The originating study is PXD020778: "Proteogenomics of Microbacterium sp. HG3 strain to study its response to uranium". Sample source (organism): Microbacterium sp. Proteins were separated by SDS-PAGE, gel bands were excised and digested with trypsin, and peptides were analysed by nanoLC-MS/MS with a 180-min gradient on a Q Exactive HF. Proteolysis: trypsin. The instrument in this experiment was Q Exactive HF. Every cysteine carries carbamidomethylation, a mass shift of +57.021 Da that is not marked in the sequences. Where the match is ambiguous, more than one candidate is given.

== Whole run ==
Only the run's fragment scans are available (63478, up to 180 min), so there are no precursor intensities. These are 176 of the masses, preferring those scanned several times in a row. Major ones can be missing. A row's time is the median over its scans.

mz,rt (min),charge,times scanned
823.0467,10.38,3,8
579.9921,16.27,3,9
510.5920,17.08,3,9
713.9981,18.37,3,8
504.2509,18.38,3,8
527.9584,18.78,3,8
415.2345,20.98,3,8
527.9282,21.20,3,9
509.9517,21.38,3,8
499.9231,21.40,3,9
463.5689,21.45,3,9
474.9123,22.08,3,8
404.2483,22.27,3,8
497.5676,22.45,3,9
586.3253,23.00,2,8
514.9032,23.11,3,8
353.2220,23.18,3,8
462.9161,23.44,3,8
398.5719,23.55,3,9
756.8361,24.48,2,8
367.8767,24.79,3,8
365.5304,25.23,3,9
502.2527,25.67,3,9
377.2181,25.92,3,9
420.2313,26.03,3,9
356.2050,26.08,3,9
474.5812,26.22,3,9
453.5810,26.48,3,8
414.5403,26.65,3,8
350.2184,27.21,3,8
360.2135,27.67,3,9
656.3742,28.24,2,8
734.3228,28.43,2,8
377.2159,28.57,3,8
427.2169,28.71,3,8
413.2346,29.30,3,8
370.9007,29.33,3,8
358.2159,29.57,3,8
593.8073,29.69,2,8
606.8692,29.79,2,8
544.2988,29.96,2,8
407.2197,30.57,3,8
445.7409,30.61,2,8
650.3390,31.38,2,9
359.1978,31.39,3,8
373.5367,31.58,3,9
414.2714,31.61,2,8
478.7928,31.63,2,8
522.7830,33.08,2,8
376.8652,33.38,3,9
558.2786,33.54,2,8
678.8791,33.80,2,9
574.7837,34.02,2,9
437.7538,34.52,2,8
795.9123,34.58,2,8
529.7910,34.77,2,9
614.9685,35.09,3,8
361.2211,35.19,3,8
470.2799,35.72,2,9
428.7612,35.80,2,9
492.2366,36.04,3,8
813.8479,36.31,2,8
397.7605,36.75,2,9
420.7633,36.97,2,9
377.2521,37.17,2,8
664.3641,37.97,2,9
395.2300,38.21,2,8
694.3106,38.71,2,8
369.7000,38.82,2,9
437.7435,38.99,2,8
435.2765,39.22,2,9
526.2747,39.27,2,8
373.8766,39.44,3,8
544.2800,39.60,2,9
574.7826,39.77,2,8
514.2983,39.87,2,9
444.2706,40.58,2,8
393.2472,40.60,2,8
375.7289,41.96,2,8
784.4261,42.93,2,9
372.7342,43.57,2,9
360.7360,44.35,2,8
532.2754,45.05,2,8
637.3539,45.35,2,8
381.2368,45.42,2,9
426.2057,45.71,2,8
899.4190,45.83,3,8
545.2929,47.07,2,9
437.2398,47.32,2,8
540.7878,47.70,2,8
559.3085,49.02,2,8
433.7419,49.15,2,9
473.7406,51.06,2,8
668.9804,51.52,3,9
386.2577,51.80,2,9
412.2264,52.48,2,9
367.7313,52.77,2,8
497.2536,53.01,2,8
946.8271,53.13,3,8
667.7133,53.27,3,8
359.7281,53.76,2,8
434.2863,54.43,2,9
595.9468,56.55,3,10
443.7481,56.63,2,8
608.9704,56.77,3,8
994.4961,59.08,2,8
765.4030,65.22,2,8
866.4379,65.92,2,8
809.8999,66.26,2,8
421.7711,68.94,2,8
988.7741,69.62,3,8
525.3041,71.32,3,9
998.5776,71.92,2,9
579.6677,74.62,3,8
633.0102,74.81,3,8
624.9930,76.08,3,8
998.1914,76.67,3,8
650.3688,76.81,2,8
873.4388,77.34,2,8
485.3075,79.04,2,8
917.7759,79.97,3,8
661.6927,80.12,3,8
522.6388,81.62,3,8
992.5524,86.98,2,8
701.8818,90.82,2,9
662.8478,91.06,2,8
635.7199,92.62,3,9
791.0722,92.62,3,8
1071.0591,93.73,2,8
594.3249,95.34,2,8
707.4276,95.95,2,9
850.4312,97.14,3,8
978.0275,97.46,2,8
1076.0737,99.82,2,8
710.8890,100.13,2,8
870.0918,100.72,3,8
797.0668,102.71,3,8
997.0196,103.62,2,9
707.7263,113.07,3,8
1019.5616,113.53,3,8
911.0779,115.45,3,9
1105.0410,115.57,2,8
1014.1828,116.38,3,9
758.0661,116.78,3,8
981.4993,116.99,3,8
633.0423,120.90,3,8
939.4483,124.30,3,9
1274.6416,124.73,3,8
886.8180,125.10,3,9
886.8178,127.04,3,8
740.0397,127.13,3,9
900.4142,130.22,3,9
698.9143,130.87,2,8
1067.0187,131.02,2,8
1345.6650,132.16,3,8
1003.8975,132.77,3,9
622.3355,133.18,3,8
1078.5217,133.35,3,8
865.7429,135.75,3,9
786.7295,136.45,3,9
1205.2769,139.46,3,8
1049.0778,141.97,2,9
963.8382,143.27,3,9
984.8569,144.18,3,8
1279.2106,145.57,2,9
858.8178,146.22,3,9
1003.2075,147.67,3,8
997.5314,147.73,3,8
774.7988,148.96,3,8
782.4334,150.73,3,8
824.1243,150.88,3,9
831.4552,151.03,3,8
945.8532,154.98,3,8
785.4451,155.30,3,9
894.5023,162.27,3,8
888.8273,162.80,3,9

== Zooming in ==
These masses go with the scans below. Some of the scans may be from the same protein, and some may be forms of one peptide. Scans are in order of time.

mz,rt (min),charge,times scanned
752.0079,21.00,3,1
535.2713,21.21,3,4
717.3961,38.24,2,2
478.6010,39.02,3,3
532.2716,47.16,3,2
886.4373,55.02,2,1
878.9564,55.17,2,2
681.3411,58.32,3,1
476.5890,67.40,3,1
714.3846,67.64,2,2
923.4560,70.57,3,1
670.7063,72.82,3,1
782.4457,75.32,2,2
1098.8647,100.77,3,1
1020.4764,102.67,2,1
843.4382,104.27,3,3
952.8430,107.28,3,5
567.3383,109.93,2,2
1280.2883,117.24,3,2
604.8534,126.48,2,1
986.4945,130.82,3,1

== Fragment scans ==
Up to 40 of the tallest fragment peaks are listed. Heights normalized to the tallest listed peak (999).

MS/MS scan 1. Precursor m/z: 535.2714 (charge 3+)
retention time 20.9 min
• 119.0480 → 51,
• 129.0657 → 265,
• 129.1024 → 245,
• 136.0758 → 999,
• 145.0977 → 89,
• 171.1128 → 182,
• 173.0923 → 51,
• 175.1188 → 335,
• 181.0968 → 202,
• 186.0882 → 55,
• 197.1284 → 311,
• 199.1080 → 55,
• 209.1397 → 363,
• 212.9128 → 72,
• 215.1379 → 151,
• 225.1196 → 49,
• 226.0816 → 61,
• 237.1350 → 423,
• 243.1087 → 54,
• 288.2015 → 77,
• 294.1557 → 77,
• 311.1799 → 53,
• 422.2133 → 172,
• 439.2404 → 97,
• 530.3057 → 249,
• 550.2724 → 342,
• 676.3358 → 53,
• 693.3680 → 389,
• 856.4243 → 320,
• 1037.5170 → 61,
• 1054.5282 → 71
First choice: HVGQQPTYYNQIR
Reliability: 99%
Source protein: Glycoside hydrolase family 3 C-terminal domain-containing protein (NMQ05_01810, A0ACD4B782, Microbacterium maritypicum)
Fragment assignments:
- 175.1188: y1+
- 288.2015: y2+
- 530.3057: y4+
- 693.3680: y5+
- 856.4243: y6+
- 1054.5282: y8+
- 237.1350: b2+
- 294.1557: b3+
- 422.2133: b4+
- 550.2724: b5+
- 676.3358: y5-NH3+
- 209.1397: a2+
- 171.1128: internal-PT-CO
- 181.0968: internal-PT-H2O
- 186.0882: internal-GQ
- 199.1080: internal-PT
- 243.1087: internal-NQ
- 136.0758: imm Y

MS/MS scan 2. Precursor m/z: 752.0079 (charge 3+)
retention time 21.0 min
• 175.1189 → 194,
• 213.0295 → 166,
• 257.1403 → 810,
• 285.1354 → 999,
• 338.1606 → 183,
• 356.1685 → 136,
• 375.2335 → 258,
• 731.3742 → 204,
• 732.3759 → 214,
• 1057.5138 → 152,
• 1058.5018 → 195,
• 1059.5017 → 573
First choice: HFAGYSETQGGRDASEADISR
Reliability: 60%
Source protein: Glycoside hydrolase family 3 C-terminal domain-containing protein (NMQ05_01810, A0ACD4B782, Microbacterium maritypicum), if the peptide is right
Fragment assignments:
- 175.1189: y1+
- 375.2335: y3+
- 285.1354: b2+
- 356.1685: b3+
- 338.1606: b3-H2O+
- 257.1403: a2+

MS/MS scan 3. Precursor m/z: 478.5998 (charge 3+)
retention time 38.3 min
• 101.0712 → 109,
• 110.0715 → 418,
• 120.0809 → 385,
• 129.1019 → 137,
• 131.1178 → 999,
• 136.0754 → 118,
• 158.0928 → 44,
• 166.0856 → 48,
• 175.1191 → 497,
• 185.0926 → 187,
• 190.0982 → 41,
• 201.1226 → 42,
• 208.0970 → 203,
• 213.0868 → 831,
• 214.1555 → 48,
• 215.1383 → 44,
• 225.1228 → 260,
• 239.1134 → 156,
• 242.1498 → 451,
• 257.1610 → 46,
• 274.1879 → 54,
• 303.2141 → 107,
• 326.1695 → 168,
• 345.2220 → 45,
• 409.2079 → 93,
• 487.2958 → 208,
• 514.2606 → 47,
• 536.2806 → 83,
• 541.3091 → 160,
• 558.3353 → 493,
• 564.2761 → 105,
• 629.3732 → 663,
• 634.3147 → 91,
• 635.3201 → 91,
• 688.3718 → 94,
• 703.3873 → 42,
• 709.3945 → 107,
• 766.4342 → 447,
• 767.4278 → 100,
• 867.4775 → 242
First choice: IQPDITHAAAAAVR
Reliability: 99%
Source protein: Glycoside hydrolase family 3 C-terminal domain-containing protein (NMQ05_01810, A0ACD4B782, Microbacterium maritypicum)
Fragment assignments:
- 175.1191: y1+
- 274.1879: y2+
- 345.2220: y3+
- 487.2958: y5+
- 558.3353: y6+
- 629.3732: y7+
- 766.4342: y8+
- 867.4775: y9+
- 242.1498: b2+
- 158.0928: y1-NH3+
- 257.1610: y2-NH3+
- 541.3091: y6-NH3+
- 225.1228: b2-NH3+
- 536.2806: b11-H2O++
- 214.1555: a2+
- 185.0926: internal-PD-CO
- 213.0868: internal-PD
- 215.1383: internal-IT
- 239.1134: internal-TH
- 326.1695: internal-PDI
- 564.2761: internal-PDITH
- 101.0712: imm Q
- 110.0715: imm H

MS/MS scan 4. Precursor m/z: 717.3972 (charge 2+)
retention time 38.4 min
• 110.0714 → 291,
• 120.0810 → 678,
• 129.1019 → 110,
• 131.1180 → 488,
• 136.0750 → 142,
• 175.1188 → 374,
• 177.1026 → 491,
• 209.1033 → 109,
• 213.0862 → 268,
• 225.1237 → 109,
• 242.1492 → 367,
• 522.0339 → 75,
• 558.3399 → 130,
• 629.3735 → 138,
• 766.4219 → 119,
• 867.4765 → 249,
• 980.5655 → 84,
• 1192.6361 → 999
Same neutral mass as scan 3, in a different charge state and at about the same time. Recurring here: scan 3's b2+, y1+, y6+, y7+, y8+ and y9+.
First choice: IQPDITHAAAAAVR
Reliability: 99%
Source protein: Glycoside hydrolase family 3 C-terminal domain-containing protein (NMQ05_01810, A0ACD4B782, Microbacterium maritypicum)
Fragment assignments:
- 175.1188: y1+
- 558.3399: y6+
- 629.3735: y7+
- 766.4219: y8+
- 867.4765: y9+
- 980.5655: y10+
- 1192.6361: y12+
- 242.1492: b2+
- 225.1237: b2-NH3+
- 209.1033: internal-HA
- 213.0862: internal-PD
- 110.0714: imm H

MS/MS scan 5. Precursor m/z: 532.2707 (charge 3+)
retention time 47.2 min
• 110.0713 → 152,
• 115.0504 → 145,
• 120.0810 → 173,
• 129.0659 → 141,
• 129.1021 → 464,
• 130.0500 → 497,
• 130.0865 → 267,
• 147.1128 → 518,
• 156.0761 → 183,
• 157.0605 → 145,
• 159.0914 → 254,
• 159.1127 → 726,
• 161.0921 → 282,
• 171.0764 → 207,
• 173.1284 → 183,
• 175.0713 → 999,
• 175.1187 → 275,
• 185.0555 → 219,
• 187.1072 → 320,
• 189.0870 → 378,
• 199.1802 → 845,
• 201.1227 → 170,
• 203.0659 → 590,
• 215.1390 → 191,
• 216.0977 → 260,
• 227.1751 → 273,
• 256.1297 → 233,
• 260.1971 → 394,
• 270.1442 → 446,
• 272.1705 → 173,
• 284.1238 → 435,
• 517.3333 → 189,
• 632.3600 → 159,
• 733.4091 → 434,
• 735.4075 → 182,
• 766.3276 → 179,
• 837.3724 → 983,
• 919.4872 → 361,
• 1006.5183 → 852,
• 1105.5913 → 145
First choice: DSVTSVSWTDKELK
Reliability: 99%
Source protein: Glycoside hydrolase family 3 C-terminal domain-containing protein (NMQ05_01810, A0ACD4B782, Microbacterium maritypicum)
Fragment assignments:
- 147.1128: y1+
- 260.1971: y2+
- 517.3333: y4+
- 632.3600: y5+
- 733.4091: y6+
- 919.4872: y7+
- 1006.5183: y8+
- 1105.5913: y9+
- 203.0659: b2+
- 129.1021: y1-H2O+
- 130.0865: y1-NH3+
- 185.0555: b2-H2O+
- 284.1238: b3-H2O+
- 175.0713: a2+
- 159.1127: internal-SV-CO
- 161.0921: internal-TS-CO
- 171.0764: internal-TS-H2O
- 173.1284: internal-VT-CO
- 187.1072: internal-SV
- 189.0870: internal-TS
- 201.1227: internal-VT
- 159.0914: imm W

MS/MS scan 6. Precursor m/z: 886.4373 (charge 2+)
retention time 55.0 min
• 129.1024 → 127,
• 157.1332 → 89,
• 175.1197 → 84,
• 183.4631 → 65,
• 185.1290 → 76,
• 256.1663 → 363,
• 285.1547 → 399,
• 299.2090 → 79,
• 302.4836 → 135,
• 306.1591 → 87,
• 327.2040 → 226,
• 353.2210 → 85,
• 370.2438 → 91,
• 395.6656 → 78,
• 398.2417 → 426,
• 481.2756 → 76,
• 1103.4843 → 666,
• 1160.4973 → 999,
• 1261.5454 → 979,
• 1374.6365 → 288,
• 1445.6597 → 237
First choice: AAIAALTGPQDEAEQMR
Reliability: 99%
Fragment assignments:
- 175.1197: y1+
- 306.1591: y2+
- 1103.4843: y9+
- 1160.4973: y10+
- 1261.5454: y11+
- 1374.6365: y12+
- 1445.6597: y13+
- 256.1663: b3+
- 327.2040: b4+
- 398.2417: b5+
- 299.2090: a4+
- 370.2438: a5+
- 157.1332: internal-AI-CO
- 185.1290: internal-AI

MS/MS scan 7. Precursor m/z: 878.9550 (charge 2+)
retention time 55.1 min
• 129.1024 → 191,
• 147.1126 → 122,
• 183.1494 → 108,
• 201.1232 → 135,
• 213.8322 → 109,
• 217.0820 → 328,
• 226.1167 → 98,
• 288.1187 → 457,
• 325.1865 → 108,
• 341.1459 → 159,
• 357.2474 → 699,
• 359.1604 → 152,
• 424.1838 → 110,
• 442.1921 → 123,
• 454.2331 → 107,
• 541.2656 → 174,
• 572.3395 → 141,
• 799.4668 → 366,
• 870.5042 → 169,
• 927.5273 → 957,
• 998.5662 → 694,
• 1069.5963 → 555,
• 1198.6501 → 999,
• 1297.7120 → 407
First choice: TDAATVEAAGAGGLSGAPLK
Reliability: 99%
Source protein: Dihydroorotate dehydrogenase (quinone) (pyrD, A0A147F7L2, Microbacterium testaceum)
Fragment assignments:
- 147.1126: y1+
- 357.2474: y3+
- 572.3395: y6+
- 799.4668: y9+
- 870.5042: y10+
- 927.5273: y11+
- 998.5662: y12+
- 1069.5963: y13+
- 1198.6501: y14+
- 1297.7120: y15+
- 217.0820: b2+
- 288.1187: b3+
- 129.1024: y1-H2O+
- 341.1459: b4-H2O+
- 442.1921: b5-H2O+
- 541.2656: b6-H2O+
- 201.1232: internal-TV
- 226.1167: internal-GAP

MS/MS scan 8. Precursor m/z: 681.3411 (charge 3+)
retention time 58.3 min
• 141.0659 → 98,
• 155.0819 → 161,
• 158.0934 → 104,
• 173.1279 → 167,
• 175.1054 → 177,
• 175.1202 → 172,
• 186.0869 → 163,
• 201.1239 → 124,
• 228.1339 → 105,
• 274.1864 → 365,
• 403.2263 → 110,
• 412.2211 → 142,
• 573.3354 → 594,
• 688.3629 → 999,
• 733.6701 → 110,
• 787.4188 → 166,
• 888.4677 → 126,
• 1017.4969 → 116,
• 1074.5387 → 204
First choice: TTPGTGVGPEAGETVDGLEVR
Reliability: 90%
Fragment assignments:
- 175.1202: y1+
- 274.1864: y2+
- 403.2263: y3+
- 573.3354: y5+
- 688.3629: y6+
- 787.4188: y7+
- 888.4677: y8+
- 1074.5387: y10+
- 158.0934: y1-NH3+
- 175.1054: a2+
- 155.0819: internal-PG
- 173.1279: internal-TV-CO
- 201.1239: internal-TV

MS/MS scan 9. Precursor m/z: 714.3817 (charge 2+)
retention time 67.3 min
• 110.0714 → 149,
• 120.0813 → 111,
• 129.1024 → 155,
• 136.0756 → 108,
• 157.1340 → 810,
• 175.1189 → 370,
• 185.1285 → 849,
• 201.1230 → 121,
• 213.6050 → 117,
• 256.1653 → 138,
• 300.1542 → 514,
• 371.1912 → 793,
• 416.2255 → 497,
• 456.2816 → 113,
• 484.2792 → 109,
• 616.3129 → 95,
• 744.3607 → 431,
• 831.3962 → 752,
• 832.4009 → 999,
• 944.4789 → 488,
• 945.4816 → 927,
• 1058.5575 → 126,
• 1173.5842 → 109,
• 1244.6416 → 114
First choice: ALADIISGAAEPSGR
Reliability: 99%
Source protein: Glycoside hydrolase family 3 C-terminal domain-containing protein (NMQ05_01810, A0ACD4B782, Microbacterium maritypicum)
Fragment assignments:
- 175.1189: y1+
- 416.2255: y4+
- 744.3607: y8+
- 831.3962: y9+
- 944.4789: y10+
- 185.1285: b2+
- 256.1653: b3+
- 371.1912: b4+
- 484.2792: b5+
- 157.1340: a2+
- 456.2816: a5+
- 201.1230: internal-IS
- 300.1542: internal-LAD

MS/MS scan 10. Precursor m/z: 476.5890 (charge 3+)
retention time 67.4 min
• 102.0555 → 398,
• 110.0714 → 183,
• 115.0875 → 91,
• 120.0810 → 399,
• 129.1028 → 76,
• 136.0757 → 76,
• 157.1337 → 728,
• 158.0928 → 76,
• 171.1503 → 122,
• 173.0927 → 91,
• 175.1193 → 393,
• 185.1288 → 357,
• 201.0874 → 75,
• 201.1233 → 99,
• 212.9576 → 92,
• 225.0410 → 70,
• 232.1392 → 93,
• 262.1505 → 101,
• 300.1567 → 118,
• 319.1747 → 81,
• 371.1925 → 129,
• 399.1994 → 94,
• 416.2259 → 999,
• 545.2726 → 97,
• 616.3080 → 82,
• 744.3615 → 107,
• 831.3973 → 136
Same neutral mass as scan 9, in a different charge state and at about the same time. The peaks in common include that scan's b2+, b4+, y1+, y4+, y8+ and y9+.
First choice: ALADIISGAAEPSGR
Reliability: 99%
Source protein: Glycoside hydrolase family 3 C-terminal domain-containing protein (NMQ05_01810, A0ACD4B782, Microbacterium maritypicum)
Fragment assignments:
- 175.1193: y1+
- 232.1392: y2+
- 319.1747: y3+
- 416.2259: y4+
- 545.2726: y5+
- 616.3080: y6+
- 744.3615: y8+
- 831.3973: y9+
- 185.1288: b2+
- 371.1925: b4+
- 158.0928: y1-NH3+
- 399.1994: y4-NH3+
- 157.1337: a2+
- 173.0927: internal-AE-CO
- 201.0874: internal-AE
- 201.1233: internal-IS
- 300.1567: internal-LAD
- 102.0555: imm E

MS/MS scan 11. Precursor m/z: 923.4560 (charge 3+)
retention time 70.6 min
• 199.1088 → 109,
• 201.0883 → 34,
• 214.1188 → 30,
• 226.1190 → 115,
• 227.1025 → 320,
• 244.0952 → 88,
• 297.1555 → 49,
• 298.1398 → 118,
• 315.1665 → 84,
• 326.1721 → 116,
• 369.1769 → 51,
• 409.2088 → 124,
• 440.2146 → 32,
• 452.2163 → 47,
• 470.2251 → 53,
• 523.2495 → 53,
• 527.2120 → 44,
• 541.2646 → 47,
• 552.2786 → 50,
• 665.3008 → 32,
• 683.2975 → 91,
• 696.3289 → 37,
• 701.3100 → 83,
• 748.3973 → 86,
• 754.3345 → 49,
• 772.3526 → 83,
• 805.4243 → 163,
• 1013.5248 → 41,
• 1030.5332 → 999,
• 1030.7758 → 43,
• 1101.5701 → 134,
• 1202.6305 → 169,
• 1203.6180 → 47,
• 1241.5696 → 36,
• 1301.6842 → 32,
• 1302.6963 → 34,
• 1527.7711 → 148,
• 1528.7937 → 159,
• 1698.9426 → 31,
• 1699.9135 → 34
First choice: GADETAGVAPEAATPEVTAPQGPVTFER
Reliability: 90%
Fragment assignments:
- 226.1190: y3++
- 552.2786: y4+
- 326.1721: y5++
- 748.3973: y6+
- 805.4243: y7+
- 1030.5332: y9+
- 1101.5701: y10+
- 1202.6305: y11+
- 1301.6842: y12+
- 1527.7711: y14+
- 244.0952: b3+
- 701.3100: b8+
- 772.3526: b9+
- 1241.5696: b14+
- 1013.5248: y9-NH3+
- 527.2120: b6-H2O+
- 683.2975: b8-H2O+
- 754.3345: b9-H2O+
- 199.1088: internal-TP
- 201.0883: internal-EA
- 227.1025: internal-PE
- 297.1555: internal-APQ
- 298.1398: internal-APE
- 369.1769: internal-APEA
- 470.2251: internal-PEAAT
- 1302.6963: y12+ M+1

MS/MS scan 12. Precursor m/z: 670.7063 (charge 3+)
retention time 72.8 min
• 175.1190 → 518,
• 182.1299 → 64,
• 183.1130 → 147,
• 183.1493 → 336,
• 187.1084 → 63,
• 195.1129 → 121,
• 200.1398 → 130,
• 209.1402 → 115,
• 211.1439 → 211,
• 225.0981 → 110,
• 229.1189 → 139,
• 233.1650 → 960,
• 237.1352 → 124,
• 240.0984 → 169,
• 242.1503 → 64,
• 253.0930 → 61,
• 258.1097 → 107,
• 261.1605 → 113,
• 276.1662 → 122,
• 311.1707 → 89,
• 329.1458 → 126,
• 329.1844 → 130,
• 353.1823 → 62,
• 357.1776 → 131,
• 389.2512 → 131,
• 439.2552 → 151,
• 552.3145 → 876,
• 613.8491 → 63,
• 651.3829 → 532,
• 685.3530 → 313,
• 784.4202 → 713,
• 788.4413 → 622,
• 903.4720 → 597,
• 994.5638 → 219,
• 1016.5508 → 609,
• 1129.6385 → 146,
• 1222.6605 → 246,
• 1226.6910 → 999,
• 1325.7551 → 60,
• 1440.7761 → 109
First choice: KAEQLDVPILDHVYITR
Reliability: 99%
Fragment assignments:
- 175.1190: y1+
- 276.1662: y2+
- 389.2512: y3+
- 552.3145: y4+
- 651.3829: y5+
- 788.4413: y6+
- 903.4720: y7+
- 1016.5508: y8+
- 1129.6385: y9+
- 1226.6910: y10+
- 613.8491: y10++
- 1325.7551: y11+
- 1440.7761: y12+
- 200.1398: b2+
- 329.1844: b3+
- 685.3530: b6+
- 784.4202: b7+
- 994.5638: b9+
- 1222.6605: b11+
- 182.1299: b2-H2O+
- 183.1130: b2-NH3+
- 311.1707: b3-H2O+
- 183.1493: internal-PI-CO
- 209.1402: internal-HV-CO
- 211.1439: internal-PI
- 225.0981: internal-DH-CO
- 229.1189: internal-LD
- 237.1352: internal-HV
- 240.0984: internal-EQ-H2O
- 242.1503: internal-QL
- 253.0930: internal-DH
- 258.1097: internal-EQ
- 329.1458: internal-AEQ
- 357.1776: internal-QLD
- 439.2552: internal-PILD

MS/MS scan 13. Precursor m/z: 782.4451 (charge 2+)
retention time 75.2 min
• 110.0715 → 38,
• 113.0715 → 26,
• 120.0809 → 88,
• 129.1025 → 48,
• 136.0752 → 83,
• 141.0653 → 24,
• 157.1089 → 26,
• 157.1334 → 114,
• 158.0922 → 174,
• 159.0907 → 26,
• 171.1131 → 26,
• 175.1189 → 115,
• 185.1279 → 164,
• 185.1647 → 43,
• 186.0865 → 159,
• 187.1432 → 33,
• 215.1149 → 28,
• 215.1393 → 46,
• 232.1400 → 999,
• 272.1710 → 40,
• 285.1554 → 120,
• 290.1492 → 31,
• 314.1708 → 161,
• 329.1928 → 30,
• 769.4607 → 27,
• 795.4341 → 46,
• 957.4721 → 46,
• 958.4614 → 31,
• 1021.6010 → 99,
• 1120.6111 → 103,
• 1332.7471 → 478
First choice: AIEIPRDLLPVDGR
Reliability: 90%
Fragment assignments:
- 175.1189: y1+
- 232.1400: y2+
- 769.4607: y7+
- 185.1279: b2+
- 314.1708: b3+
- 795.4341: b7+
- 1021.6010: b9+
- 1332.7471: b12+
- 157.1089: y1-H2O+
- 158.0922: y1-NH3+
- 215.1149: y2-NH3+
- 1120.6111: y10-NH3+
- 157.1334: a2+

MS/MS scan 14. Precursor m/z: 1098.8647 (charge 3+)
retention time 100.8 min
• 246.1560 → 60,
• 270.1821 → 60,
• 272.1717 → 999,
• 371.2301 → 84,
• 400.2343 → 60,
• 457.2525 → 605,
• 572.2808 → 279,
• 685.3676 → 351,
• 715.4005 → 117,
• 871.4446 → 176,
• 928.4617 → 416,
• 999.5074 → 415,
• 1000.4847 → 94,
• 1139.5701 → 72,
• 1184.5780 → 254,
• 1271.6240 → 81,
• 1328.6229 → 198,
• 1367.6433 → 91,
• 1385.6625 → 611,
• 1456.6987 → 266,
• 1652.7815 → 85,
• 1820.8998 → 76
First choice: VAVTGPLADDAQTQLGDWAGGSGQAGWLDGQPR
Reliability: 99%
Source protein: Glycoside hydrolase family 3 C-terminal domain-containing protein (NMQ05_01810, A0ACD4B782, Microbacterium maritypicum)
Fragment assignments:
- 272.1717: y2+
- 400.2343: y3+
- 457.2525: y4+
- 572.2808: y5+
- 685.3676: y6+
- 871.4446: y7+
- 928.4617: y8+
- 999.5074: y9+
- 1184.5780: y11+
- 1271.6240: y12+
- 1328.6229: y13+
- 1385.6625: y14+
- 1456.6987: y15+
- 270.1821: b3+
- 371.2301: b4+
- 1367.6433: y14-H2O+
- 1820.8998: b18-H2O+

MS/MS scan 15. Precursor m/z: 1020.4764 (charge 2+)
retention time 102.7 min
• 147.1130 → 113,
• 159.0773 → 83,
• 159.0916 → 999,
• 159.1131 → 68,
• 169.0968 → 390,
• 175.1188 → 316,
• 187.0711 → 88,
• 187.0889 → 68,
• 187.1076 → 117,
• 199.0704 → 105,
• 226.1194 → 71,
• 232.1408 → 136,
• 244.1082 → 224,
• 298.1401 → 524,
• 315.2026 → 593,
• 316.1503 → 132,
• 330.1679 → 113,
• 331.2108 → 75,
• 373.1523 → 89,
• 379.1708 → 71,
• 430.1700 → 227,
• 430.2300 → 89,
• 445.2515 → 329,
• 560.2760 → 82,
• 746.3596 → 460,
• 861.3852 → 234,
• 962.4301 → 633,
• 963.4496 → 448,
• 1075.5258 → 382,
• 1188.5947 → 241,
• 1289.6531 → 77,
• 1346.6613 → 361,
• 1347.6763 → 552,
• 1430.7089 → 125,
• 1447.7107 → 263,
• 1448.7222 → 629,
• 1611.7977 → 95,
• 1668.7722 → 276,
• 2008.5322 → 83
First choice: GEWGYTGTLITDWDNVGR
Reliability: 99%
Source protein: Glycoside hydrolase family 3 C-terminal domain-containing protein (NMQ05_01810, A0ACD4B782, Microbacterium maritypicum)
Fragment assignments:
- 175.1188: y1+
- 232.1408: y2+
- 331.2108: y3+
- 445.2515: y4+
- 560.2760: y5+
- 746.3596: y6+
- 861.3852: y7+
- 962.4301: y8+
- 1075.5258: y9+
- 1188.5947: y10+
- 1289.6531: y11+
- 1346.6613: y12+
- 1447.7107: y13+
- 187.0711: b2+
- 373.1523: b3+
- 430.1700: b4+
- 1430.7089: y13-NH3+
- 159.0773: a2+
- 244.1082: internal-WG
- 330.1679: internal-ITD
- 159.0916: imm W
- 1347.6763: y12+ M+1

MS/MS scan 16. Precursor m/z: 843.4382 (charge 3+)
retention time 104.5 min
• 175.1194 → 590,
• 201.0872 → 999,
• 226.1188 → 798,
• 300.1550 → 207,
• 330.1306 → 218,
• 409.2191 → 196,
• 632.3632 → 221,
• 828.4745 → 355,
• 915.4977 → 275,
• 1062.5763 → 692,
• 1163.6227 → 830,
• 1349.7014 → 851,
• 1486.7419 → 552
First choice: ATAEEVAVTGIHWTFSPVLCIAR
Reliability: 90%
Source protein: Glycoside hydrolase family 3 C-terminal domain-containing protein (NMQ05_01810, A0ACD4B782, Microbacterium maritypicum)
Fragment assignments:
- 175.1194: y1+
- 632.3632: y5+
- 828.4745: y7+
- 915.4977: y8+
- 1062.5763: y9+
- 1163.6227: y10+
- 1349.7014: y11+
- 1486.7419: y12+
- 226.1188: b3-H2O+
- 201.0872: internal-AE
- 300.1550: internal-EVA
- 330.1306: internal-AEE
- 409.2191: internal-TGIH

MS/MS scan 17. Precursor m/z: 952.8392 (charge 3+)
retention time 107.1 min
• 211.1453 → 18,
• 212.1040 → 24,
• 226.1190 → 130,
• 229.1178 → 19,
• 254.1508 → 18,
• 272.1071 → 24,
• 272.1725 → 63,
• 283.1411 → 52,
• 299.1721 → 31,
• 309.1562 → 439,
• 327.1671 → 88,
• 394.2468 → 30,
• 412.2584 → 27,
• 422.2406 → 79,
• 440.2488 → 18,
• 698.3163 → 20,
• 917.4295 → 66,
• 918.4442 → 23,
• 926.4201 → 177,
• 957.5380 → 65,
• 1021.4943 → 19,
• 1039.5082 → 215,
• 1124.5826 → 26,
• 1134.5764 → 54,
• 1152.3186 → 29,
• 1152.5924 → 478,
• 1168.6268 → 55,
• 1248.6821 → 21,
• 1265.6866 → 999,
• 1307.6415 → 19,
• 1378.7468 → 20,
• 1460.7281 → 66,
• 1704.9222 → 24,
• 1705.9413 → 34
First choice: HSVADSTLDILPAGTIPPNPAELLTSAR
Reliability: 90%
Fragment assignments:
- 957.5380: y9+
- 1168.6268: y11+
- 1265.6866: y12+
- 1378.7468: y13+
- 1704.9222: y17+
- 698.3163: b7+
- 926.4201: b9+
- 1039.5082: b10+
- 1152.5924: b11+
- 1248.6821: y12-NH3+
- 1021.4943: b10-H2O+
- 1134.5764: b11-H2O+
- 1460.7281: b15-H2O+
- 211.1453: internal-LP
- 212.1040: internal-PN
- 226.1190: internal-PAG
- 229.1178: internal-LD
- 283.1411: internal-NPA
- 309.1562: internal-PPN
- 327.1671: internal-PAGT
- 422.2406: internal-IPPN
- 440.2488: internal-PAGTI

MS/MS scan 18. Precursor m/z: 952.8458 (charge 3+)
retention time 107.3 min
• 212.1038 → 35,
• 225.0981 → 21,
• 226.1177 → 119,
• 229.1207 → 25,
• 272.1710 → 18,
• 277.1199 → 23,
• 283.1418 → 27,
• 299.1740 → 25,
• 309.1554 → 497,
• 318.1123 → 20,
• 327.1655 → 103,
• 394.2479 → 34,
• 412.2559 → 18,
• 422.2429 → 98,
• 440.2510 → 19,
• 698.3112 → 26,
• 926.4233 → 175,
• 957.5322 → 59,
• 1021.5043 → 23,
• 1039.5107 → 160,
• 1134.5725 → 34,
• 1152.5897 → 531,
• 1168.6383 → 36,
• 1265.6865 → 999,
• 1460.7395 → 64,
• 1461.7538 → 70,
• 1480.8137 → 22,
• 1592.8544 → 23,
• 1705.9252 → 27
Same precursor as scan 17 and at about the same time. The peaks in common include that scan's b7+, b9+, b10+, b11+, y9+, y11+ and y12+.
First choice: HSVADSTLDILPAGTIPPNPAELLTSAR
Reliability: 90%
Fragment assignments:
- 957.5322: y9+
- 1168.6383: y11+
- 1265.6865: y12+
- 225.0981: b2+
- 698.3112: b7+
- 926.4233: b9+
- 1039.5107: b10+
- 1152.5897: b11+
- 1021.5043: b10-H2O+
- 1134.5725: b11-H2O+
- 1460.7395: b15-H2O+
- 212.1038: internal-PN
- 226.1177: internal-PAG
- 229.1207: internal-LD
- 283.1418: internal-NPA
- 309.1554: internal-PPN
- 327.1655: internal-PAGT
- 422.2429: internal-IPPN
- 440.2510: internal-PAGTI
- 1461.7538: b15-H2O+ M+1

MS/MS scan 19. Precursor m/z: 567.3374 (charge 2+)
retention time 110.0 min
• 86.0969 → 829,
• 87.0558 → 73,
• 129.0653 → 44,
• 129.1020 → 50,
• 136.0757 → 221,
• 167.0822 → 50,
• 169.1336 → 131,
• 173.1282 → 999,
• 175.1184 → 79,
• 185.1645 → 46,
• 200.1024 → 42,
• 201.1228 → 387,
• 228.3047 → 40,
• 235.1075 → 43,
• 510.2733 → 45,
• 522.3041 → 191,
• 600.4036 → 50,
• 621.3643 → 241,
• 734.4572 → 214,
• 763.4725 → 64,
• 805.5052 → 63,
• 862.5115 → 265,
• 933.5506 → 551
First choice: SLAGALVSLFR
Reliability: 99%
Fragment assignments:
- 175.1184: y1+
- 522.3041: y4+
- 621.3643: y5+
- 734.4572: y6+
- 862.5115: y8+
- 933.5506: y9+
- 201.1228: b2+
- 173.1282: a2+
- 129.0653: internal-AG
- 200.1024: internal-AGA
- 86.0969: imm L/I

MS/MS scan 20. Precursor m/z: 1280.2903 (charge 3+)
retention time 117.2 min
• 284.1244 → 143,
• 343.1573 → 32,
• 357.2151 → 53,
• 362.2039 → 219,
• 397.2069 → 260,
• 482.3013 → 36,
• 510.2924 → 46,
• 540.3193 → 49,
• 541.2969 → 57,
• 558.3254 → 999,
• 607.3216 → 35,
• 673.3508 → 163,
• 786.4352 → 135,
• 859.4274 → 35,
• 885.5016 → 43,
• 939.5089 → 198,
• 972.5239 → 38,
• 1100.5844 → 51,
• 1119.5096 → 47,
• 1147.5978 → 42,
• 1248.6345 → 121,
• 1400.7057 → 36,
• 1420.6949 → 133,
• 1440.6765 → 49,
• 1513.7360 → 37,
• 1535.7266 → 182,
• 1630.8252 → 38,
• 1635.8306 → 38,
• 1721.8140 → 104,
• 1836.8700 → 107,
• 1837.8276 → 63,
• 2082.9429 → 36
First choice: IPADLPDHIQHYIDGAFVDSVDGDTFDVLDPVTNK
Reliability: 99%
Fragment assignments:
- 362.2039: y3+
- 558.3254: y5+
- 673.3508: y6+
- 786.4352: y7+
- 885.5016: y8+
- 1147.5978: y10+
- 1248.6345: y11+
- 1420.6949: y13+
- 1535.7266: y14+
- 1721.8140: y16+
- 1836.8700: y17+
- 397.2069: b4+
- 510.2924: b5+
- 859.4274: b8+
- 972.5239: b9+
- 1100.5844: b10+
- 1400.7057: b12+
- 540.3193: y5-H2O+
- 541.2969: y5-NH3+
- 284.1244: internal-PAD

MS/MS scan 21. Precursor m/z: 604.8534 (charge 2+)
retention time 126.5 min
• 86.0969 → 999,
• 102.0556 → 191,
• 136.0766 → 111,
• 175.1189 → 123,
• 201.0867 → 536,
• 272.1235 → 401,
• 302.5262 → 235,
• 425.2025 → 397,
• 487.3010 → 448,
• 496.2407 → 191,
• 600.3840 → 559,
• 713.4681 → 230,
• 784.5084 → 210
First choice: [Gln->pyro-Glu]-QIAEALLAVAAR
Reliability: 90%
Source protein: TetR family transcriptional regulator (F6W70_04720, A0AAD3ZZ81, Microbacterium maritypicum)
Fragment assignments:
- 175.1189: y1+
- 487.3010: y5+
- 600.3840: y6+
- 713.4681: y7+
- 784.5084: y8+
- 425.2025: b4+
- 496.2407: b5+
- 201.0867: internal-AE
- 272.1235: internal-AEA
- 86.0969: imm L/I
- 102.0556: imm E

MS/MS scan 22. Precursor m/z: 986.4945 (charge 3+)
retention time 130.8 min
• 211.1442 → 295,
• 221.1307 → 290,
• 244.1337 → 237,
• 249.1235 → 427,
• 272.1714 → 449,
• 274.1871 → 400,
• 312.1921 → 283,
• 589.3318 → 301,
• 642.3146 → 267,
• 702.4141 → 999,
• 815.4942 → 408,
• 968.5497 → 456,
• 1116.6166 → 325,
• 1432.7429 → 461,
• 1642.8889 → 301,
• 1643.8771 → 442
First choice: TFMLGYQTTDGVPITTNDWLLSDVLR selected as M+1
Reliability: 65%
Other possibilities: TFMLGYQ[Deamidated]TTDGVPITTNDWLLSDVLR - 20%
Deamidation and a 13C precursor both add about 1 Da.
Source protein: Glycoside hydrolase family 3 C-terminal domain-containing protein (NMQ05_01810, A0ACD4B782, Microbacterium maritypicum)
Fragment assignments (first sequence):
- 589.3318: y5+
- 702.4141: y6+
- 815.4942: y7+
- 1116.6166: y9+
- 1432.7429: y12+
- 1642.8889: y14+
- 249.1235: b2+
- 221.1307: a2+
- 211.1442: internal-PI
- 312.1921: internal-PIT

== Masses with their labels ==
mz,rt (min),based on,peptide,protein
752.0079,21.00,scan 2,HFAGYSETQGGRDASEADISR (uncertain),"Glycoside hydrolase family 3 C-terminal domain-containing protein (A0ACD4B782), if the peptide is right"
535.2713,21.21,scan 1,HVGQQPTYYNQIR,Glycoside hydrolase family 3 C-terminal domain-containing protein (A0ACD4B782)
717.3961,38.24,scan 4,IQPDITHAAAAAVR,Glycoside hydrolase family 3 C-terminal domain-containing protein (A0ACD4B782)
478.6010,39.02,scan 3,IQPDITHAAAAAVR,Glycoside hydrolase family 3 C-terminal domain-containing protein (A0ACD4B782)
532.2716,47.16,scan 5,DSVTSVSWTDKELK,Glycoside hydrolase family 3 C-terminal domain-containing protein (A0ACD4B782)
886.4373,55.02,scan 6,AAIAALTGPQDEAEQMR,-
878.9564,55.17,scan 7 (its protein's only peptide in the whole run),TDAATVEAAGAGGLSGAPLK,pyrD (rests on one peptide)
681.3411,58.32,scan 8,TTPGTGVGPEAGETVDGLEVR,-
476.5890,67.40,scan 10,ALADIISGAAEPSGR,Glycoside hydrolase family 3 C-terminal domain-containing protein (A0ACD4B782)
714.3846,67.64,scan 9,ALADIISGAAEPSGR,Glycoside hydrolase family 3 C-terminal domain-containing protein (A0ACD4B782)
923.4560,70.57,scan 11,GADETAGVAPEAATPEVTAPQGPVTFER,-
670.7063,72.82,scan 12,KAEQLDVPILDHVYITR,-
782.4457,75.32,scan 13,AIEIPRDLLPVDGR,-
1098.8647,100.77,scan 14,VAVTGPLADDAQTQLGDWAGGSGQAGWLDGQPR,Glycoside hydrolase family 3 C-terminal domain-containing protein (A0ACD4B782)
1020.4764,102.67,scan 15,GEWGYTGTLITDWDNVGR,Glycoside hydrolase family 3 C-terminal domain-containing protein (A0ACD4B782)
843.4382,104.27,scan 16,ATAEEVAVTGIHWTFSPVLCIAR,Glycoside hydrolase family 3 C-terminal domain-containing protein (A0ACD4B782)
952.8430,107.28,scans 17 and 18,HSVADSTLDILPAGTIPPNPAELLTSAR,-
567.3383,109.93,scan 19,SLAGALVSLFR,-
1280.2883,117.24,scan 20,IPADLPDHIQHYIDGAFVDSVDGDTFDVLDPVTNK,-
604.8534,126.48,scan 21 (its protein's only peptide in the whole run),[Gln->pyro-Glu]-QIAEALLAVAAR,TetR family transcriptional regulator (A0AAD3ZZ81) (rests on one peptide)
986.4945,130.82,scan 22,TFMLGYQTTDGVPITTNDWLLSDVLR selected as M+1 (uncertain),Glycoside hydrolase family 3 C-terminal domain-containing protein (A0ACD4B782)

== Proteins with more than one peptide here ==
- Scans 1, 3, 4, 5, 9, 10, 14, 15, 16 and 22: 8 peptides of Glycoside hydrolase family 3 C-terminal domain-containing protein (NMQ05_01810, A0ACD4B782, Microbacterium maritypicum). These scans cover residues 124-146, 233-276, 283-296, 393-425, 571-585, 593-605 and 674-687 of its 748 residues. Scan 2 may belong here too.